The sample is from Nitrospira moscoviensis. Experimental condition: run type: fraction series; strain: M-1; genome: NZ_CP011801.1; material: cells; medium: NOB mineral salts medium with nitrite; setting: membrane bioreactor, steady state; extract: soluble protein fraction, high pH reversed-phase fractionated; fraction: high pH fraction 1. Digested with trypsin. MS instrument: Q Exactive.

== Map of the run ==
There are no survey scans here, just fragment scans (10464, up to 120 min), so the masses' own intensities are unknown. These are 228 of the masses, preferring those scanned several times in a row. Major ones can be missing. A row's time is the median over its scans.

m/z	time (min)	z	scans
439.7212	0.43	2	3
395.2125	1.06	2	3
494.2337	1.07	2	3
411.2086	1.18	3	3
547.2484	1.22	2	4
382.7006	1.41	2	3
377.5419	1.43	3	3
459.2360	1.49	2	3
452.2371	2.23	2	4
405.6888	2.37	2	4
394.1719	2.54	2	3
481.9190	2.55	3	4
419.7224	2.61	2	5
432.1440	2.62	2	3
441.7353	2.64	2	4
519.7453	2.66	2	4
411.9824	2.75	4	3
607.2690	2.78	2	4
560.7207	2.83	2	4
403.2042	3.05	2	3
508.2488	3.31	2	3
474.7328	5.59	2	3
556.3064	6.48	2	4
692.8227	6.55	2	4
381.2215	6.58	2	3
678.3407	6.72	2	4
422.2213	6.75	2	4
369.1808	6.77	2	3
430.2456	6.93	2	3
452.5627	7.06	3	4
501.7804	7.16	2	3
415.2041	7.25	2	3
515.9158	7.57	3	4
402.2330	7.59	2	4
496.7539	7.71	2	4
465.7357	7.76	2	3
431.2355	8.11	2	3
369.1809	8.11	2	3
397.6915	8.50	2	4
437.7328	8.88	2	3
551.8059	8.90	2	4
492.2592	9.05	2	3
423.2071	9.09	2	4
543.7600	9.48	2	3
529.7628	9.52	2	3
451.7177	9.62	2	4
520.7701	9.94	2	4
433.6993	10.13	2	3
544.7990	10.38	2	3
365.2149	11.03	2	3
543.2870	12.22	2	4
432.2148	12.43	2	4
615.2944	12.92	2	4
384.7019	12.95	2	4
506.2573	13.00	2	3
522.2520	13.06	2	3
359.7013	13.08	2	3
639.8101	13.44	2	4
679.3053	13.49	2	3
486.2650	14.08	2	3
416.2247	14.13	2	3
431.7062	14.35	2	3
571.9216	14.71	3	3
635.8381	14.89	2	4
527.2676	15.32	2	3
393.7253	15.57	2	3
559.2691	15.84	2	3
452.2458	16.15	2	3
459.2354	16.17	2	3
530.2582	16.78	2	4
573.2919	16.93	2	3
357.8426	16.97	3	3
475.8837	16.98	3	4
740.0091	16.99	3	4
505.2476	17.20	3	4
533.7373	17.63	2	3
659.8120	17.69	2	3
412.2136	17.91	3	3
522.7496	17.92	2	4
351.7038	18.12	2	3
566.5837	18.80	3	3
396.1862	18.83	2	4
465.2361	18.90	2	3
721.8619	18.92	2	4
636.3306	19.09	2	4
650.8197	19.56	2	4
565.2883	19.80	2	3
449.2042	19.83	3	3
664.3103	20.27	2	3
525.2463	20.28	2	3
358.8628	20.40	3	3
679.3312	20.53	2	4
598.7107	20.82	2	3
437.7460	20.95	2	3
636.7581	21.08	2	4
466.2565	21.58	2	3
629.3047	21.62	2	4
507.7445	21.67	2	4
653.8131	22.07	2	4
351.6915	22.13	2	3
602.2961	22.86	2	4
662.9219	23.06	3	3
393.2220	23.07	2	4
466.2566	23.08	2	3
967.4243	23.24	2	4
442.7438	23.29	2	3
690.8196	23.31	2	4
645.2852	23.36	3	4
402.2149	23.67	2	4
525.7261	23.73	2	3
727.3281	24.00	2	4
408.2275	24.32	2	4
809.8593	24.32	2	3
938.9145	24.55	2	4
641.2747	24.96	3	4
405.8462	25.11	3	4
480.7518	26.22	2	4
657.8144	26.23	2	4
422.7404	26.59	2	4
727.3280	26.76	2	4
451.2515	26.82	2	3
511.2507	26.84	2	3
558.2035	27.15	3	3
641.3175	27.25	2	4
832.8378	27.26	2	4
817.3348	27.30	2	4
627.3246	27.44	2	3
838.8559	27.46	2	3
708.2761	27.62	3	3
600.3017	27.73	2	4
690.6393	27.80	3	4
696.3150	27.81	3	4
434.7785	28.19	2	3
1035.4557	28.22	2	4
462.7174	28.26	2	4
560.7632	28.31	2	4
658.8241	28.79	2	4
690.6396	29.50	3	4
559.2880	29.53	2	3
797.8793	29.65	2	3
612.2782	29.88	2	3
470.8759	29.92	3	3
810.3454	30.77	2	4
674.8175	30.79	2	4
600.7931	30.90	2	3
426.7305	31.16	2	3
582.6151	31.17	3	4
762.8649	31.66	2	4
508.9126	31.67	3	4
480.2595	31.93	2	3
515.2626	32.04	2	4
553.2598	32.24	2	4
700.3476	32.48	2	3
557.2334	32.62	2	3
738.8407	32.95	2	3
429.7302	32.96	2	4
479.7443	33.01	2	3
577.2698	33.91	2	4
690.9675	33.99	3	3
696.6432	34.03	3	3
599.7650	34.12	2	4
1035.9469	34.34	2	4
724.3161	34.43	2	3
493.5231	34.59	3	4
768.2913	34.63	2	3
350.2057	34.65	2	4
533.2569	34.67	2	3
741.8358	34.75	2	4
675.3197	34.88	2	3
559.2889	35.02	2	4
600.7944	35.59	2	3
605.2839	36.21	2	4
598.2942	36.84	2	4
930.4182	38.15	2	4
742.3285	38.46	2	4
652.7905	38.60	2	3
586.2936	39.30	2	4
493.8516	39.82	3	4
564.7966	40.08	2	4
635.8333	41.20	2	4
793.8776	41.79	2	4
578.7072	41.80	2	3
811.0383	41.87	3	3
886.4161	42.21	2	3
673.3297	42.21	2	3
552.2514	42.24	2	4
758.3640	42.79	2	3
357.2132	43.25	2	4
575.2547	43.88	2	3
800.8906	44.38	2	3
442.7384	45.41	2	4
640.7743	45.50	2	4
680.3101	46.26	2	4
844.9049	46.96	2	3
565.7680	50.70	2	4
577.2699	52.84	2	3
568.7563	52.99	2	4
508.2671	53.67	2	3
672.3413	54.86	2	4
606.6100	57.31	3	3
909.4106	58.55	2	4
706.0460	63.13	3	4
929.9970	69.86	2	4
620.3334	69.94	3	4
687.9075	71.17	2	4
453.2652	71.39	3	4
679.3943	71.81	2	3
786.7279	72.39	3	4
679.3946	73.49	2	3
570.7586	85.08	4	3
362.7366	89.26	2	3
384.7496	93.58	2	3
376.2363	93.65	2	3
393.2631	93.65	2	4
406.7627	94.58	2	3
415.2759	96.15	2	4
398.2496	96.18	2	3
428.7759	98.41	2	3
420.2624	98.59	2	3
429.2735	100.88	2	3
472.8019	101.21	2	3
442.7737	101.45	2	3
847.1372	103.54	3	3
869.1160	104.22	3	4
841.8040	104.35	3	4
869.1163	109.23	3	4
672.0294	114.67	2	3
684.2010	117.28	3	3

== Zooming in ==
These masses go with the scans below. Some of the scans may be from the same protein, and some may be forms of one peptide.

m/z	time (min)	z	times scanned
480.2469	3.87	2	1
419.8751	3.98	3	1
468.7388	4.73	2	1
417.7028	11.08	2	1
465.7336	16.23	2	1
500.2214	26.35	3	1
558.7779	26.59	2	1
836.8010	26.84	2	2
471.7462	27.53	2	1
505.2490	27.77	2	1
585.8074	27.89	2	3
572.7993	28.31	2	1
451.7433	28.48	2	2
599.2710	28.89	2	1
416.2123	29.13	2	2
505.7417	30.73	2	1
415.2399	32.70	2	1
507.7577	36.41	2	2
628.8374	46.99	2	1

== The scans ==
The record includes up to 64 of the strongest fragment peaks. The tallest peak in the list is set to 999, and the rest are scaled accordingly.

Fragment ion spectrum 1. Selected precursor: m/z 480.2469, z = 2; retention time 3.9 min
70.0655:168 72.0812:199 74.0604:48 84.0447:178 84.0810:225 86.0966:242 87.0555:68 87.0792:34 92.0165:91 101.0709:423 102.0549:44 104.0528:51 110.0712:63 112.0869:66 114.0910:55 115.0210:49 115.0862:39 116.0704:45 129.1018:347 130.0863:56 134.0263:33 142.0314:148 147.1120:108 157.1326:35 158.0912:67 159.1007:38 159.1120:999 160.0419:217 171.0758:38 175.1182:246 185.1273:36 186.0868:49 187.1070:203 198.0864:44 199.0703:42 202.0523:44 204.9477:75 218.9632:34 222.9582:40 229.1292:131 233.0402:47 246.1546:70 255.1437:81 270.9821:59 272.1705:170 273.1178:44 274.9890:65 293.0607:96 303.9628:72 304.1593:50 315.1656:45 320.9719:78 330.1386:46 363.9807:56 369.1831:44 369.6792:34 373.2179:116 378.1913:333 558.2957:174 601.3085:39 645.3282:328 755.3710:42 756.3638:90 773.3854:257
Matched peaks:
y(1) +R 175.1182
y(2) +P 272.1705
y(3) +T 373.2179
y(5) +GQ 558.2957
y(6) +S 645.3282
y(7) +Q 773.3854
b(2) +SV 187.1070
b(3) +Q 315.1656
y(1)-17 158.0912
y(2)-17 255.1437
y(7)-18 755.3710
y(7)-17 756.3638
y(7)-18^2 378.1913
a(2) 159.1120
int GQ 186.0868
int QSG 273.1178
imm P 70.0655
imm V 72.0812
imm T 74.0604
imm Q-17 84.0447
imm Q 101.0709
imm R-17 112.0869
Proposed peptides:
  SVQSGQTPR, probability 0.99
Protein: Adenosylcobinamide kinase (cobU, A0A0K2GBB1)

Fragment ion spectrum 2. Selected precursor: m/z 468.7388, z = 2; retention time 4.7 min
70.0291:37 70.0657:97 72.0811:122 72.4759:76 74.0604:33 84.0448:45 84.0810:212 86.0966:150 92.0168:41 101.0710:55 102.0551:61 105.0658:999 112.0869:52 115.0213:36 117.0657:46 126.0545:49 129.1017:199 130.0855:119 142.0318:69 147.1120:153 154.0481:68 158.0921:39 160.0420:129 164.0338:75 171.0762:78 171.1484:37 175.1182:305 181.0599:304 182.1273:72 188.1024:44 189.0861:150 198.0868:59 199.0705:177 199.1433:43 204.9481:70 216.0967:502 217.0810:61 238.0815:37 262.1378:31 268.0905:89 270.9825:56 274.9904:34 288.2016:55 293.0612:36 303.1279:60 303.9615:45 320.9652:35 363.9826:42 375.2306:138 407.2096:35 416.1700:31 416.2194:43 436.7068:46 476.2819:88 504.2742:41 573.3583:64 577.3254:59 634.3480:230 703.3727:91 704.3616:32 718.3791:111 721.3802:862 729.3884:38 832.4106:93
Matched peaks:
y(1) +R 175.1182
y(2) +L 288.2016
y(3) +S 375.2306
y(4) +T 476.2819
y(5) +T 577.3254
y(6) +G 634.3480
y(7) +S 721.3802
b(2) +SQ 216.0967
b(3) +S 303.1279
y(1)-17 158.0921
y(7)-18 703.3727
y(8)-17 832.4106
y(8)-18^2 416.2194
b(2)-18 198.0868
b(2)-17 199.0705
a(2) 188.1024
int TS-18 171.0762
int TS 189.0861
imm T 74.0604
imm Q-17 84.0448
imm L/I 86.0966
imm Q 101.0710
imm R-17 112.0869
Proposed peptides:
  SQSGTTSLR, probability 0.99
Protein: ATP-binding protein (NITMOv2_0506, A0A0K2G8N2)

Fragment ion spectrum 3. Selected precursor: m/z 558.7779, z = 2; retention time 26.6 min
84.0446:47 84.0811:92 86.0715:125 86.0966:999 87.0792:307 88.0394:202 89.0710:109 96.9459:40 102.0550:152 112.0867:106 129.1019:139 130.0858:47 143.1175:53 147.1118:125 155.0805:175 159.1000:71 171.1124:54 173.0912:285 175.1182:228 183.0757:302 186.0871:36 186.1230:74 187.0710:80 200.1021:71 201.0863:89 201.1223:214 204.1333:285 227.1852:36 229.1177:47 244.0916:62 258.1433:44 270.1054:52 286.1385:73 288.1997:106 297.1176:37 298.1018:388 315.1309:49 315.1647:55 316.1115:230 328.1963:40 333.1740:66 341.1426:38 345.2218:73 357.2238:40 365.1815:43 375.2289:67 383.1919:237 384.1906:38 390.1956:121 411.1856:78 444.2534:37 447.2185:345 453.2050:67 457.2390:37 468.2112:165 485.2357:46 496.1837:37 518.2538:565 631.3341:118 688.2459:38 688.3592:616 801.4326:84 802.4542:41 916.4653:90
Matched peaks:
y(1) +K 147.1118
y(2) +G 204.1333
y(3) +E 333.1740
y(4) +G 390.1956
y(5) +G 447.2185
y(6) +A 518.2538
y(7) +I 631.3341
y(8) +G 688.3592
y(9) +I 801.4326
y(10) +D 916.4653
b(2) +EA 201.0863
b(3) +D 316.1115
y(1)-18 129.1019
y(1)-17 130.0858
y(2)-18 186.1230
y(3)-18 315.1647
b(2)-18 183.0757
b(3)-18 298.1018
b(4)-18 411.1856
b(5)-18 468.2112
a(1) 102.0550
a(2) 173.0912
int IG-28 143.1175
int IG 171.1124
int AGG 186.0871
int AD 187.0710
int DI-28 201.1223
int DI 229.1177
int GGE 244.0916
int DIG 286.1385
imm E-18 84.0446
imm K-17 84.0811
imm L/I 86.0966
imm D 88.0394
Proposed peptides:
  EADIGIAGGEGK, probability 0.99
Protein: 4-hydroxy-3-methylbut-2-en-1-yl diphosphate synthase (flavodoxin) (ispG, A0A0K2G879)

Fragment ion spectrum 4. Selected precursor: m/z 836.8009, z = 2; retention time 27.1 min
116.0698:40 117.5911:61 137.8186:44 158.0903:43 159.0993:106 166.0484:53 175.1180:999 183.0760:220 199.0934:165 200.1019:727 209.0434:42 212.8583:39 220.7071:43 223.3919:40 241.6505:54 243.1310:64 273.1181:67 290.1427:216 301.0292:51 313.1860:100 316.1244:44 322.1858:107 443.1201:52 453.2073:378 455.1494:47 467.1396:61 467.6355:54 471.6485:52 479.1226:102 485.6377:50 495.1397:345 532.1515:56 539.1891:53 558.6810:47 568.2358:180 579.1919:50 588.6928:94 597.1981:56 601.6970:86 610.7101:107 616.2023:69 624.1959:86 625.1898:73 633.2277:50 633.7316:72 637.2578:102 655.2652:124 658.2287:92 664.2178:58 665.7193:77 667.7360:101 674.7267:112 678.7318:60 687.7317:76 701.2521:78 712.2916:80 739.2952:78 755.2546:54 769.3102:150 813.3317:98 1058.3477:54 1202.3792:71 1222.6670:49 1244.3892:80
Matched peaks: none made
Proposed peptides: none found

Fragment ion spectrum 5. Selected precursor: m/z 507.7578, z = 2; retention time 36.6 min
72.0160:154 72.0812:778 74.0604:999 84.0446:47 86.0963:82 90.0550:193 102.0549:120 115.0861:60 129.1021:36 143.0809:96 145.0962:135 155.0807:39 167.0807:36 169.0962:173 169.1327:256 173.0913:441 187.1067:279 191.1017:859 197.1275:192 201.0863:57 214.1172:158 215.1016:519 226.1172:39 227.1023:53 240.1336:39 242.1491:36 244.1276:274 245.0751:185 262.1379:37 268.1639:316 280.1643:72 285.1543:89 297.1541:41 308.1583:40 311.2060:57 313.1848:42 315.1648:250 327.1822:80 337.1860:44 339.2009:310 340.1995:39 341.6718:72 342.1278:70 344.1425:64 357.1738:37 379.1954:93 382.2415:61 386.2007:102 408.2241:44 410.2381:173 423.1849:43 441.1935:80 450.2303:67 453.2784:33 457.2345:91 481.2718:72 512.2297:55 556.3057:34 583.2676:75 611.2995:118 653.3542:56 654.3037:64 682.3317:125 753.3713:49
Matched peaks:
y(1) +A 90.0550
y(2) +T 191.1017
y(3) +A 262.1379
b(2) +VD 215.1016
b(3) +E 344.1425
b(4) +P 441.1935
b(6) +VA 611.2995
b(7) +A 682.3317
b(8) +A 753.3713
y(2)-18 173.0913
y(3)-18 244.1276
y(4)-18 315.1648
y(5)-18 386.2007
y(6)-18 457.2345
y(7)-18 556.3057
y(8)-18 653.3542
b(4)-18 423.1849
a(2) 187.1067
int AA-28 115.0861
int AA 143.0809
int PV-28 169.1327
int PV 197.1275
int AAA 214.1172
int EP 227.1023
int VAA 242.1491
int DE 245.0751
int PVA 268.1639
int AAAA 285.1543
int VAAA 313.1848
int PVAA 339.2009
int DEP 342.1278
int PVAAA 410.2381
int PVAAAA 481.2718
imm V 72.0812
imm T 74.0604
imm E-18 84.0446
imm E 102.0549
Proposed peptides:
  VDEPVAAAATA, probability 0.99
Protein: 2-oxoglutarate:ferredoxin oxidoreductase, gamma subunit (forC, A0A0K2G856)

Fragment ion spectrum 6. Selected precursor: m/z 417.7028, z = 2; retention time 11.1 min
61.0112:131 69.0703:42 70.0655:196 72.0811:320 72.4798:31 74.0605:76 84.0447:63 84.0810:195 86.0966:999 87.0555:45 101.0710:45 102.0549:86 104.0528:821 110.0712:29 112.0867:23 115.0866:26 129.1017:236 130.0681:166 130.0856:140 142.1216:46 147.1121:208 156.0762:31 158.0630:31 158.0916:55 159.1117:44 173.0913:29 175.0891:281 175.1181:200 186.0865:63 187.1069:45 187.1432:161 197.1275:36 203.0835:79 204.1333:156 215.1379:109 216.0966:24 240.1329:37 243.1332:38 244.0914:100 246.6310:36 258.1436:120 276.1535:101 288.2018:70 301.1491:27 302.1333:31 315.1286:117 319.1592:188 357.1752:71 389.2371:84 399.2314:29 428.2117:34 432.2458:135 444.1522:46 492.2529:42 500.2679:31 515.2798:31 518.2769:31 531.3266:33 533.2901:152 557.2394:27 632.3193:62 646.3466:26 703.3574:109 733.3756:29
Matched peaks:
y(1) +K 147.1121
y(2) +E 276.1535
y(3) +L 389.2371
y(4) +E 518.2769
y(5) +N 632.3193
y(6) +A 703.3574
b(2) +MA 203.0835
y(1)-18 129.1017
y(1)-17 130.0856
y(2)-18 258.1436
y(4)-18 500.2679
a(2) 175.0891
int AN-28 158.0916
int AN 186.0865
int EL-28 215.1379
int NE-28 216.0966
int EL 243.1332
int NE 244.0914
int ANE 315.1286
int NEL 357.1752
int ANEL 428.2117
imm E-18 84.0447
imm K-17 84.0810
imm L/I 86.0966
imm N 87.0555
imm E 102.0549
imm M 104.0528
Proposed peptides:
  MANELEK, probability 0.98
Protein: 4-hydroxy-3-methylbut-2-en-1-yl diphosphate synthase (flavodoxin) (ispG, A0A0K2G879)

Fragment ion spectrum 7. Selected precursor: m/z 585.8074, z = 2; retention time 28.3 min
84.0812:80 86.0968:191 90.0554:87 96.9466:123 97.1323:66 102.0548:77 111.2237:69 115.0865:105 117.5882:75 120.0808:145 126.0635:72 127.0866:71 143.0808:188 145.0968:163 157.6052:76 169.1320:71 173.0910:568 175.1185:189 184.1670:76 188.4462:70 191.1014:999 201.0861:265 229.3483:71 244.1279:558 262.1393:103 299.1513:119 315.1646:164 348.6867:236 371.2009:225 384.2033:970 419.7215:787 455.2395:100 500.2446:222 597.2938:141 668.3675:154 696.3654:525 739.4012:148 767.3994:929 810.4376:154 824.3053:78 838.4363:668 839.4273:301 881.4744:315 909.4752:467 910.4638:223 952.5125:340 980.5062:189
Compared with scan 5, this peptide measures about 156.10 Da heavier. Shared peaks include that scan's y(1), y(2) and y(3). Moved by the same mass: that scan's b(2) to 371.2009 (b(3) here), b(3) to 500.2446 (b(4) here), b(4) to 597.2938 (b(5) here), b(6) to 767.3994 (b(7) here), b(7) to 838.4363 (b(8) here).
Matched peaks:
y(1) +A 90.0554
y(2) +T 191.1014
y(3) +A 262.1393
b(3) +RVD 371.2009
b(4) +E 500.2446
b(5) +P 597.2938
b(6) +V 696.3654
b(6)^2 348.6867
b(7) +A 767.3994
b(7)^2 384.2033
b(8) +A 838.4363
b(8)^2 419.7215
b(9) +A 909.4752
b(9)^2 455.2395
b(10) +A 980.5062
y(2)-18 173.0910
y(3)-18 244.1279
y(4)-18 315.1646
a(6) 668.3675
a(7) 739.4012
a(8) 810.4376
a(9) 881.4744
a(10) 952.5125
int AA-28 115.0865
int AA 143.0808
imm E 102.0548
Proposed peptides:
  RVDEPVAAAATA, probability 0.99
Protein: 2-oxoglutarate:ferredoxin oxidoreductase, gamma subunit (forC, A0A0K2G856)

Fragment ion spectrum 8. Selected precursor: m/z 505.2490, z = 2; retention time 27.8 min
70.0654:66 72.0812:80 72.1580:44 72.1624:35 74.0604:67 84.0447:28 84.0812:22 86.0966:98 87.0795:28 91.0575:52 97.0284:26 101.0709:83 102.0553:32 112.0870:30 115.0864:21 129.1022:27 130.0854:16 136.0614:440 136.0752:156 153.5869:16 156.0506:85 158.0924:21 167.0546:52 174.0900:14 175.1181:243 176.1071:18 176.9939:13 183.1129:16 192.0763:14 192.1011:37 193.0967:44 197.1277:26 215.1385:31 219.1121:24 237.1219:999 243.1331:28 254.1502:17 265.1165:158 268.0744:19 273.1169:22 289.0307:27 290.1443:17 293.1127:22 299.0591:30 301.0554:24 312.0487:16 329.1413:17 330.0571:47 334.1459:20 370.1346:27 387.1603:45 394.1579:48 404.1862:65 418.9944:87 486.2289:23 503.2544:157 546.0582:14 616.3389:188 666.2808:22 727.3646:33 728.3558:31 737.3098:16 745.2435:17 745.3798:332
Matched peaks:
y(1) +R 175.1181
y(2) +D 290.1443
y(3) +N 404.1862
y(4) +V 503.2544
y(5) +I 616.3389
y(6) +E 745.3798
b(2) +TY 265.1165
b(3) +E 394.1579
y(1)-17 158.0924
y(2)-17 273.1169
y(3)-17 387.1603
y(4)-17 486.2289
y(6)-18 727.3646
y(6)-17 728.3558
a(1) 74.0604
a(2) 237.1219
int EI-28 215.1385
int EI 243.1331
int YE 293.1127
int VND 329.1413
imm V 72.0812
imm E-18 84.0447
imm L/I 86.0966
imm E 102.0553
imm R-17 112.0870
imm Y 136.0752
Proposed peptides:
  TYEIVNDR, probability 0.99
Protein: Putative VacJ-like lipoprotein (NITMOv2_4549, A0A0K2GJ00)

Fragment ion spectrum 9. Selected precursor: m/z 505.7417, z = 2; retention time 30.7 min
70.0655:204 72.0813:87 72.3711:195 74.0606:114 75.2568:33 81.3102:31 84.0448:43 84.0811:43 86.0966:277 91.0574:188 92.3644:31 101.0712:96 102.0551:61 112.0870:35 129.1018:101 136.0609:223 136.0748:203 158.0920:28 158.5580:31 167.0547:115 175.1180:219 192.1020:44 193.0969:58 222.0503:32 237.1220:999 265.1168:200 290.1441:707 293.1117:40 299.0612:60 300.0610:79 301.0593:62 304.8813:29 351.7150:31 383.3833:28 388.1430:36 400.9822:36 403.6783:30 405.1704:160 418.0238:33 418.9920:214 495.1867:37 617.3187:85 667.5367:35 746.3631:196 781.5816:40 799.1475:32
Compared with scan 8, this peptide measures about 0.99 Da heavier. The peaks in common include that scan's b(2), y(1) and y(2). Shifted by that mass: scan 8's y(3) to 405.1704, y(5) to 617.3187, y(6) to 746.3631.
Matched peaks:
y(1) +R 175.1180
y(2) +D 290.1441
y(3) +N[+0.9840] 405.1704
y(5) +IV 617.3187
y(6) +E 746.3631
b(2) +TY 265.1168
y(1)-17 158.0920
y(3)-17 388.1430
a(1) 74.0606
a(2) 237.1220
int YE 293.1117
imm V 72.0813
imm E-18 84.0448
imm L/I 86.0966
imm E 102.0551
imm R-17 112.0870
imm Y 136.0748
Proposed peptides:
  TYEIVN[+0.9840]DR, probability 0.99
Protein: Putative VacJ-like lipoprotein (NITMOv2_4549, A0A0K2GJ00)

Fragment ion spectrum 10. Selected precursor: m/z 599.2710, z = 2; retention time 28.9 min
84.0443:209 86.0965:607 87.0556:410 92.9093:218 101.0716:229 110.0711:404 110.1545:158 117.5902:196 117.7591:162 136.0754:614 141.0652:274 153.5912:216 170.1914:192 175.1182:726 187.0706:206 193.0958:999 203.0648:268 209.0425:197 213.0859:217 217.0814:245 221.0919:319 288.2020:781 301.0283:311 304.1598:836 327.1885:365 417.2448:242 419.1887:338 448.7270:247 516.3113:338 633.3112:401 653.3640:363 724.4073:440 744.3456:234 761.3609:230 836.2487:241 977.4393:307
Matched peaks:
y(1) +R 175.1182
y(2) +E 304.1598
y(3) +D 419.1887
y(5) +TL 633.3112
y(8) +SEQ 977.4393
b(2) +GY 221.0919
y(6)-17 744.3456
b(7)-18 761.3609
a(2) 193.0958
int SE 217.0814
imm E-18 84.0443
imm L/I 86.0965
imm Q 101.0716
imm Y 136.0754
Proposed peptides:
  GYSEQTLDER, probability 0.99
Protein: Lipoprotein (NITMOv2_1960, A0A0K2GCQ6)

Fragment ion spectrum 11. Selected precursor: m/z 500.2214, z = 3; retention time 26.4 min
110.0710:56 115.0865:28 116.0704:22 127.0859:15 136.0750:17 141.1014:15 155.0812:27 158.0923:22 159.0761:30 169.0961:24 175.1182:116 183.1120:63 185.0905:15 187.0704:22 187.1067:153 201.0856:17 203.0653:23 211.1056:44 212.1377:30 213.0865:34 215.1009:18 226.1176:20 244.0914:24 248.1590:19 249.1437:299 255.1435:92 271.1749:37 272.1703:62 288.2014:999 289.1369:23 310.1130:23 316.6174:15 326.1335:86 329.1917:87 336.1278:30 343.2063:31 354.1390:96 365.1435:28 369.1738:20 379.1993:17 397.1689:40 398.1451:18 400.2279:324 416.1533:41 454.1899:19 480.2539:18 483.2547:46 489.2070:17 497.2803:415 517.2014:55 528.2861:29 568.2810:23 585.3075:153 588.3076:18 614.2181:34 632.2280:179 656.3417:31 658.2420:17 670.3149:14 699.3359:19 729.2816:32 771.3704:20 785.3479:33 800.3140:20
Matched peaks:
y(1) +R 175.1182
y(2) +P 272.1703
y(3) +A 343.2063
y(4) +G 400.2279
y(5) +P 497.2803
y(5)^2 249.1437
y(7) +SD 699.3359
b(3) +DTH 354.1390
b(4) +Y 517.2014
b(5) +D 632.2280
b(5)^2 316.6174
b(6) +P 729.2816
b(6)^2 365.1435
b(7) +A 800.3140
y(1)-17 158.0923
y(2)-17 255.1435
y(5)-17 480.2539
b(3)-18 336.1278
b(5)-18 614.2181
a(4) 489.2070
int PG-28 127.0859
int PA-28 141.1014
int PG 155.0812
int AS 159.0761
int PA 169.0961
int DP-28 185.0905
int SD 203.0653
int DP 213.0865
int PGA 226.1176
int HYD 416.1533
imm H 110.0710
imm Y 136.0750
Proposed peptides:
  DTHYDPASDPGAPR, probability 0.99
Protein: EVE domain-containing protein (NITMOv2_4415, A0A0K2GIL6)
Looks chimeric with: QVDAGQAGPR (2+), giving y(3) 329.1917, y(5) 528.2861, y(6) 585.3075, y(7) 656.3417, b(7) 670.3149, y(8) 771.3704

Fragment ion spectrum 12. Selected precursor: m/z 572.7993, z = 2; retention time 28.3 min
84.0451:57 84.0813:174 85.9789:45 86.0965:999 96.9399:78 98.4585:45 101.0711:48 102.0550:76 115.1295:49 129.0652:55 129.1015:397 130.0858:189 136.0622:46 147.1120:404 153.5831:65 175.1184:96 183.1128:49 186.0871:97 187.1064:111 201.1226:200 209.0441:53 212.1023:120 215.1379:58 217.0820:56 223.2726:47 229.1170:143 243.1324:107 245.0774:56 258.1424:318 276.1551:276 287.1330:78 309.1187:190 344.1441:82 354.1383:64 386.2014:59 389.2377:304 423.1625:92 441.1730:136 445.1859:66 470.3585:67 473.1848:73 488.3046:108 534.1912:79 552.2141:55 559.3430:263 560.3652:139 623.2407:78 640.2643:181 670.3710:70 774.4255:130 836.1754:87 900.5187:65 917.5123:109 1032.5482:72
Matched peaks:
y(1) +K 147.1120
y(2) +E 276.1551
y(3) +I 389.2377
y(4) +V 488.3046
y(5) +A 559.3430
y(7) +SQ 774.4255
b(2) +QG 186.0871
y(1)-18 129.1015
y(1)-17 130.0858
y(2)-18 258.1424
y(6)-17 670.3710
b(4)-17 354.1383
b(5)-17 441.1730
b(7)-17 640.2643
a(1) 101.0711
int GA 129.0652
int IE-28 215.1379
int IE 243.1324
int SQA 287.1330
int SQAV 386.2014
imm E-18 84.0451
imm K-17 84.0813
imm L/I 86.0965
imm E 102.0550
Proposed peptides:
  QGANSQAVIEK, probability 0.99
Protein: Cytochrome c-552/4 domain-containing protein (NITMOv2_3614, A0A0K2GGD7)

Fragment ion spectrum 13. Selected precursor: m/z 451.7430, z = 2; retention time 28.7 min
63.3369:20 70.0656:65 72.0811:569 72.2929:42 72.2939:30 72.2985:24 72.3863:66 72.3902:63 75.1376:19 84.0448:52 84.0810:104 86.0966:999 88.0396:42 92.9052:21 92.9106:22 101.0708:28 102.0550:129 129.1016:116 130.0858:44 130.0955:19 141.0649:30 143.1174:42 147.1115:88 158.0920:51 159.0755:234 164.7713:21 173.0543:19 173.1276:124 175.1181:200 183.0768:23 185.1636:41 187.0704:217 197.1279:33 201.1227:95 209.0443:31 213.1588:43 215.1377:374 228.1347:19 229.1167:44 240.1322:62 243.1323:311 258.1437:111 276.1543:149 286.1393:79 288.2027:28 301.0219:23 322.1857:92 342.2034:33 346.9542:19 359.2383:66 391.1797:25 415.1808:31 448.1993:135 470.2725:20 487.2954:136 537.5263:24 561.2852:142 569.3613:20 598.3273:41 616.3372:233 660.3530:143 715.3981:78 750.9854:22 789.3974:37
Matched peaks:
y(1) +K 147.1115
y(2) +E 276.1543
y(3) +D 391.1797
y(4) +G 448.1993
y(5) +L 561.2852
y(6) +V 660.3530
y(7) +E 789.3974
b(2) +LE 243.1323
b(3) +V 342.2034
y(1)-18 129.1016
y(1)-17 130.0858
y(2)-18 258.1437
a(2) 215.1377
int GD 173.0543
int VL-28 185.1636
int EV-28 201.1227
int VL 213.1588
int EV 229.1167
int LGD 286.1393
int LGDE 415.1808
imm V 72.0811
imm E-18 84.0448
imm K-17 84.0810
imm L/I 86.0966
imm D 88.0396
imm E 102.0550
Proposed peptides:
  LEVLGDEK, probability 0.99
Protein: Thiazole synthase (thiG, A0A0K2GH65)

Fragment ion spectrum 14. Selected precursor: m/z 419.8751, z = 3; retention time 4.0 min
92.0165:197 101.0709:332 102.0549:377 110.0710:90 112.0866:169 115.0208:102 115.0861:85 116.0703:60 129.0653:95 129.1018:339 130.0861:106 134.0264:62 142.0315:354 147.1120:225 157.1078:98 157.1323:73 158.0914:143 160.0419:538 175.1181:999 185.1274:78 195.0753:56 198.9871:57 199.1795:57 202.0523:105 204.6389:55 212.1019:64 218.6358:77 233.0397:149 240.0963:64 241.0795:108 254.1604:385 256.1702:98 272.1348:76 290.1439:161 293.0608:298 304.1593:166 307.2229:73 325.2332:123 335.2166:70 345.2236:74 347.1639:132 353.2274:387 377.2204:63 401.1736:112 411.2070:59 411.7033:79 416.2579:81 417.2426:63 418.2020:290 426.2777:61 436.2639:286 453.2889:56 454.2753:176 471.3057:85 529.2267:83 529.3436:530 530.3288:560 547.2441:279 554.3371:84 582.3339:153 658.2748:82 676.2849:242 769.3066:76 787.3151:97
Matched peaks:
y(1) +R 175.1181
y(2) +D 290.1439
y(3) +Q 418.2020
y(4) +E 547.2441
y(5) +E 676.2849
b(2) +RP 254.1604
b(3) +V 353.2274
b(4) +T 454.2753
b(5) +Q 582.3339
y(1)-18 157.1078
y(1)-17 158.0914
y(2)-18 272.1348
y(3)-17 401.1736
y(5)-18 658.2748
y(6)-17 787.3151
b(3)-18 335.2166
b(4)-18 436.2639
b(4)-18^2 218.6358
b(7)-18^2 411.7033
a(3) 325.2332
a(4) 426.2777
a(5) 554.3371
imm Q 101.0709
imm E 102.0549
imm R-17 112.0866
Proposed peptides:
  RPVTQEEQDR, probability 0.99
Protein: Uncharacterized protein (NITMOv2_1173, A0A0K2G9R6)

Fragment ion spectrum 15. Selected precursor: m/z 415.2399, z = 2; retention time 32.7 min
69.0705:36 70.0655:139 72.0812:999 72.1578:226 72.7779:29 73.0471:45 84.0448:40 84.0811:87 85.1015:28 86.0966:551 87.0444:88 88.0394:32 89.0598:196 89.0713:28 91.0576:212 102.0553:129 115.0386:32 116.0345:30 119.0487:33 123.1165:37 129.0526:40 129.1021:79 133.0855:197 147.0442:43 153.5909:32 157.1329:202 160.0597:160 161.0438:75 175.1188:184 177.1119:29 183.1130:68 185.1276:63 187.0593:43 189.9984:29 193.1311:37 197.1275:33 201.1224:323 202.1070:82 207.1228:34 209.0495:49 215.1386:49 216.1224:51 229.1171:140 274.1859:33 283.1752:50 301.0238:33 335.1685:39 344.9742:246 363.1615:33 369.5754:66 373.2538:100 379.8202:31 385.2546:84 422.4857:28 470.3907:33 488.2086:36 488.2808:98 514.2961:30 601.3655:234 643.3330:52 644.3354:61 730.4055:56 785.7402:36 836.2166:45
Matched peaks:
y(1) +R 175.1188
y(2) +V 274.1859
y(3) +V 373.2538
y(4) +D 488.2808
y(5) +I 601.3655
y(6) +E 730.4055
b(2) +VE 229.1171
a(2) 201.1224
imm V 72.0812
imm E-18 84.0448
imm L/I 86.0966
imm D 88.0394
imm E 102.0553
Proposed peptides:
  VEIDVVR, probability 0.99
Protein: 4-hydroxy-3-methylbut-2-en-1-yl diphosphate synthase (flavodoxin) (ispG, A0A0K2G879)

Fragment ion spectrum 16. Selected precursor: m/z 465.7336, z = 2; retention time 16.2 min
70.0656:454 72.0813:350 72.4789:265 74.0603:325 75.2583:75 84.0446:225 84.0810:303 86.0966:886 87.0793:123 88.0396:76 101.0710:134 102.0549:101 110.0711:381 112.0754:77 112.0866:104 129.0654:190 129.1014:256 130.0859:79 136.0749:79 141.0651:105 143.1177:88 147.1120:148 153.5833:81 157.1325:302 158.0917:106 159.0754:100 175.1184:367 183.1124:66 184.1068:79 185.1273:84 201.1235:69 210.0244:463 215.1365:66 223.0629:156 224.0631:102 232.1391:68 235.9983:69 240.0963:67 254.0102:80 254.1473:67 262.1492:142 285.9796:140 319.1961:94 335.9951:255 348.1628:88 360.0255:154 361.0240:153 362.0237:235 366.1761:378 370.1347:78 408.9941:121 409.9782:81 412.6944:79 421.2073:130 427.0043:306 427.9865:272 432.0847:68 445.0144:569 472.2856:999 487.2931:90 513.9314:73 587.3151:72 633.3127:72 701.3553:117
Matched peaks:
y(1) +R 175.1184
y(2) +S 262.1492
y(4) +PL 472.2856
y(5) +D 587.3151
y(6) +N 701.3553
b(2) +AG 129.0654
y(1)-17 158.0917
y(8)-18^2 421.2073
a(2) 101.0710
imm P 70.0656
imm T 74.0603
imm L/I 86.0966
imm D 88.0396
imm R-17 112.0866
Proposed peptides:
  AGTNDPLSR, probability 0.99
Protein: asparagine synthase (glutamine-hydrolyzing) (NITMOv2_3394, A0A0K2GFQ5)

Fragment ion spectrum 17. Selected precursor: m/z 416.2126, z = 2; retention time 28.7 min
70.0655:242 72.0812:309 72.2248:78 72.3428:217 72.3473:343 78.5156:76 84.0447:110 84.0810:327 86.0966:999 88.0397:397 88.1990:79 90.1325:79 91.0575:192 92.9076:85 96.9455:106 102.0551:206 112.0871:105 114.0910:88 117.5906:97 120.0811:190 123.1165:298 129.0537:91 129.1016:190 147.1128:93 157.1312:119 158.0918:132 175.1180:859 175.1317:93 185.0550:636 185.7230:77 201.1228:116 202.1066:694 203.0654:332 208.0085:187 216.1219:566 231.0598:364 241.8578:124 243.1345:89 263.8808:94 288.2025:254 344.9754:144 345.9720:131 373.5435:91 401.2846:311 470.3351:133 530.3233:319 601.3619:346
Matched peaks:
y(1) +R 175.1180
y(2) +L 288.2025
y(3) +L 401.2846
y(4) +E 530.3233
y(5) +A 601.3619
b(2) +DD 231.0598
y(1)-17 158.0918
a(1) 88.0397
a(2) 203.0654
imm E-18 84.0447
imm L/I 86.0966
imm E 102.0551
imm R-17 112.0871
Proposed peptides:
  DDAELLR, probability 0.98
Protein: ATP-binding protein (NITMOv2_0506, A0A0K2G8N2)

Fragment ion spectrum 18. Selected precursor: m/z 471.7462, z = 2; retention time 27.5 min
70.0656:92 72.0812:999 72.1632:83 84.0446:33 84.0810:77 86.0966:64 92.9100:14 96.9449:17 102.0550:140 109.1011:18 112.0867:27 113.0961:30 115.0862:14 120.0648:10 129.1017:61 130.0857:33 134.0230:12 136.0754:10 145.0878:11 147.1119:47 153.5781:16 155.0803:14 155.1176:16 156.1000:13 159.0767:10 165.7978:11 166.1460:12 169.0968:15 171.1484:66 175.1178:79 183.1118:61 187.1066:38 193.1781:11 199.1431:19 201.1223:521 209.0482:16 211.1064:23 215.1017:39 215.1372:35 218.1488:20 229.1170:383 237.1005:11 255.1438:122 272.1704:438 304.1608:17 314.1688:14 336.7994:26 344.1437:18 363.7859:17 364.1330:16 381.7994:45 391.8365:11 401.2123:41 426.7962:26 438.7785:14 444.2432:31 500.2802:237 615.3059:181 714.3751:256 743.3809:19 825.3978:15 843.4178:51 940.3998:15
Matched peaks:
y(1) +R 175.1178
y(2) +P 272.1704
y(3) +E 401.2123
y(4) +V 500.2802
y(5) +D 615.3059
y(6) +V 714.3751
y(7) +E 843.4178
b(2) +VE 229.1170
y(2)-17 255.1438
b(2)-18 211.1064
a(2) 201.1223
int VD-28 187.1066
int VD 215.1017
int VDV 314.1688
int EVD 344.1437
imm P 70.0656
imm V 72.0812
imm E-18 84.0446
imm E 102.0550
imm R-17 112.0867
Proposed peptides:
  VEVDVEPR, probability 0.99
Protein: Exodeoxyribonuclease III (xthA, A0A0K2GJN9)

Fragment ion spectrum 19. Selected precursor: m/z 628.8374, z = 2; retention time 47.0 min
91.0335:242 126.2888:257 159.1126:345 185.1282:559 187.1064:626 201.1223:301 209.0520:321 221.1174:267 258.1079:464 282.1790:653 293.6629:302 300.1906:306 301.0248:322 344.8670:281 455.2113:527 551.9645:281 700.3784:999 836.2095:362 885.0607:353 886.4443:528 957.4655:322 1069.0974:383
Matched peaks:
y(6) 700.3784
y(8) +AD 886.4443
b(2) +VS 187.1064
b(3) +L 300.1906
b(3)-18 282.1790
a(2) 159.1126
int AAD 258.1079
int PVEE 455.2113
Proposed peptides:
  VSLAADPVEEVK, probability 0.90
Protein: 4-hydroxy-3-methylbut-2-en-1-yl diphosphate synthase (flavodoxin) (ispG, A0A0K2G879)

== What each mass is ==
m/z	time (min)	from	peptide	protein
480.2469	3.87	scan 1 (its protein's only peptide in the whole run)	SVQSGQTPR	cobU (rests on one peptide)
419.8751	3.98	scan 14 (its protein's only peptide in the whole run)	RPVTQEEQDR	Uncharacterized protein (A0A0K2G9R6) (rests on one peptide)
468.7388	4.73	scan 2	SQSGTTSLR	ATP-binding protein (A0A0K2G8N2)
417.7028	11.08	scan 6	MANELEK	ispG
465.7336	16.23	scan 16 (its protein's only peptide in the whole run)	AGTNDPLSR	asparagine synthase (glutamine-hydrolyzing) (A0A0K2GFQ5) (rests on one peptide)
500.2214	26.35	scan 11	DTHYDPASDPGAPR	EVE domain-containing protein (A0A0K2GIL6)
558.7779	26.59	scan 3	EADIGIAGGEGK	ispG
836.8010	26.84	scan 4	not assigned	-
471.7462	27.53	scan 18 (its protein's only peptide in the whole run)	VEVDVEPR	xthA (rests on one peptide)
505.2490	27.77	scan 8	TYEIVNDR	Putative VacJ-like lipoprotein (A0A0K2GJ00)
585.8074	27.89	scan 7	RVDEPVAAAATA	forC
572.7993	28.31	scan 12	QGANSQAVIEK	Cytochrome c-552/4 domain-containing protein (A0A0K2GGD7)
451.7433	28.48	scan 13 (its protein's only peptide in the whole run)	LEVLGDEK	thiG (rests on one peptide)
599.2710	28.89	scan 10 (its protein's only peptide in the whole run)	GYSEQTLDER	Lipoprotein (A0A0K2GCQ6) (rests on one peptide)
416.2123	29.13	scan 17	DDAELLR	ATP-binding protein (A0A0K2G8N2)
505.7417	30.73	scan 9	TYEIVN[+0.9840]DR	Putative VacJ-like lipoprotein (A0A0K2GJ00)
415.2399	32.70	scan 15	VEIDVVR	ispG
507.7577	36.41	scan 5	VDEPVAAAATA	forC
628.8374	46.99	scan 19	VSLAADPVEEVK	ispG

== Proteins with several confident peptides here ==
- Scans 2 and 17: 2 peptides of ATP-binding protein (NITMOv2_0506, A0A0K2G8N2). These scans cover residues 185-191 and 335-343 of its 832 residues.
- Scans 3, 6, 15 and 19: 4 peptides of 4-hydroxy-3-methylbut-2-en-1-yl diphosphate synthase (flavodoxin) (ispG, A0A0K2G879). These scans cover residues 233-244, 271-284 and 310-321 of its 394 residues.
- Scans 5 and 7: 2 peptides of 2-oxoglutarate:ferredoxin oxidoreductase, gamma subunit (forC, A0A0K2G856). These scans cover residues 228-239 of its 239 residues.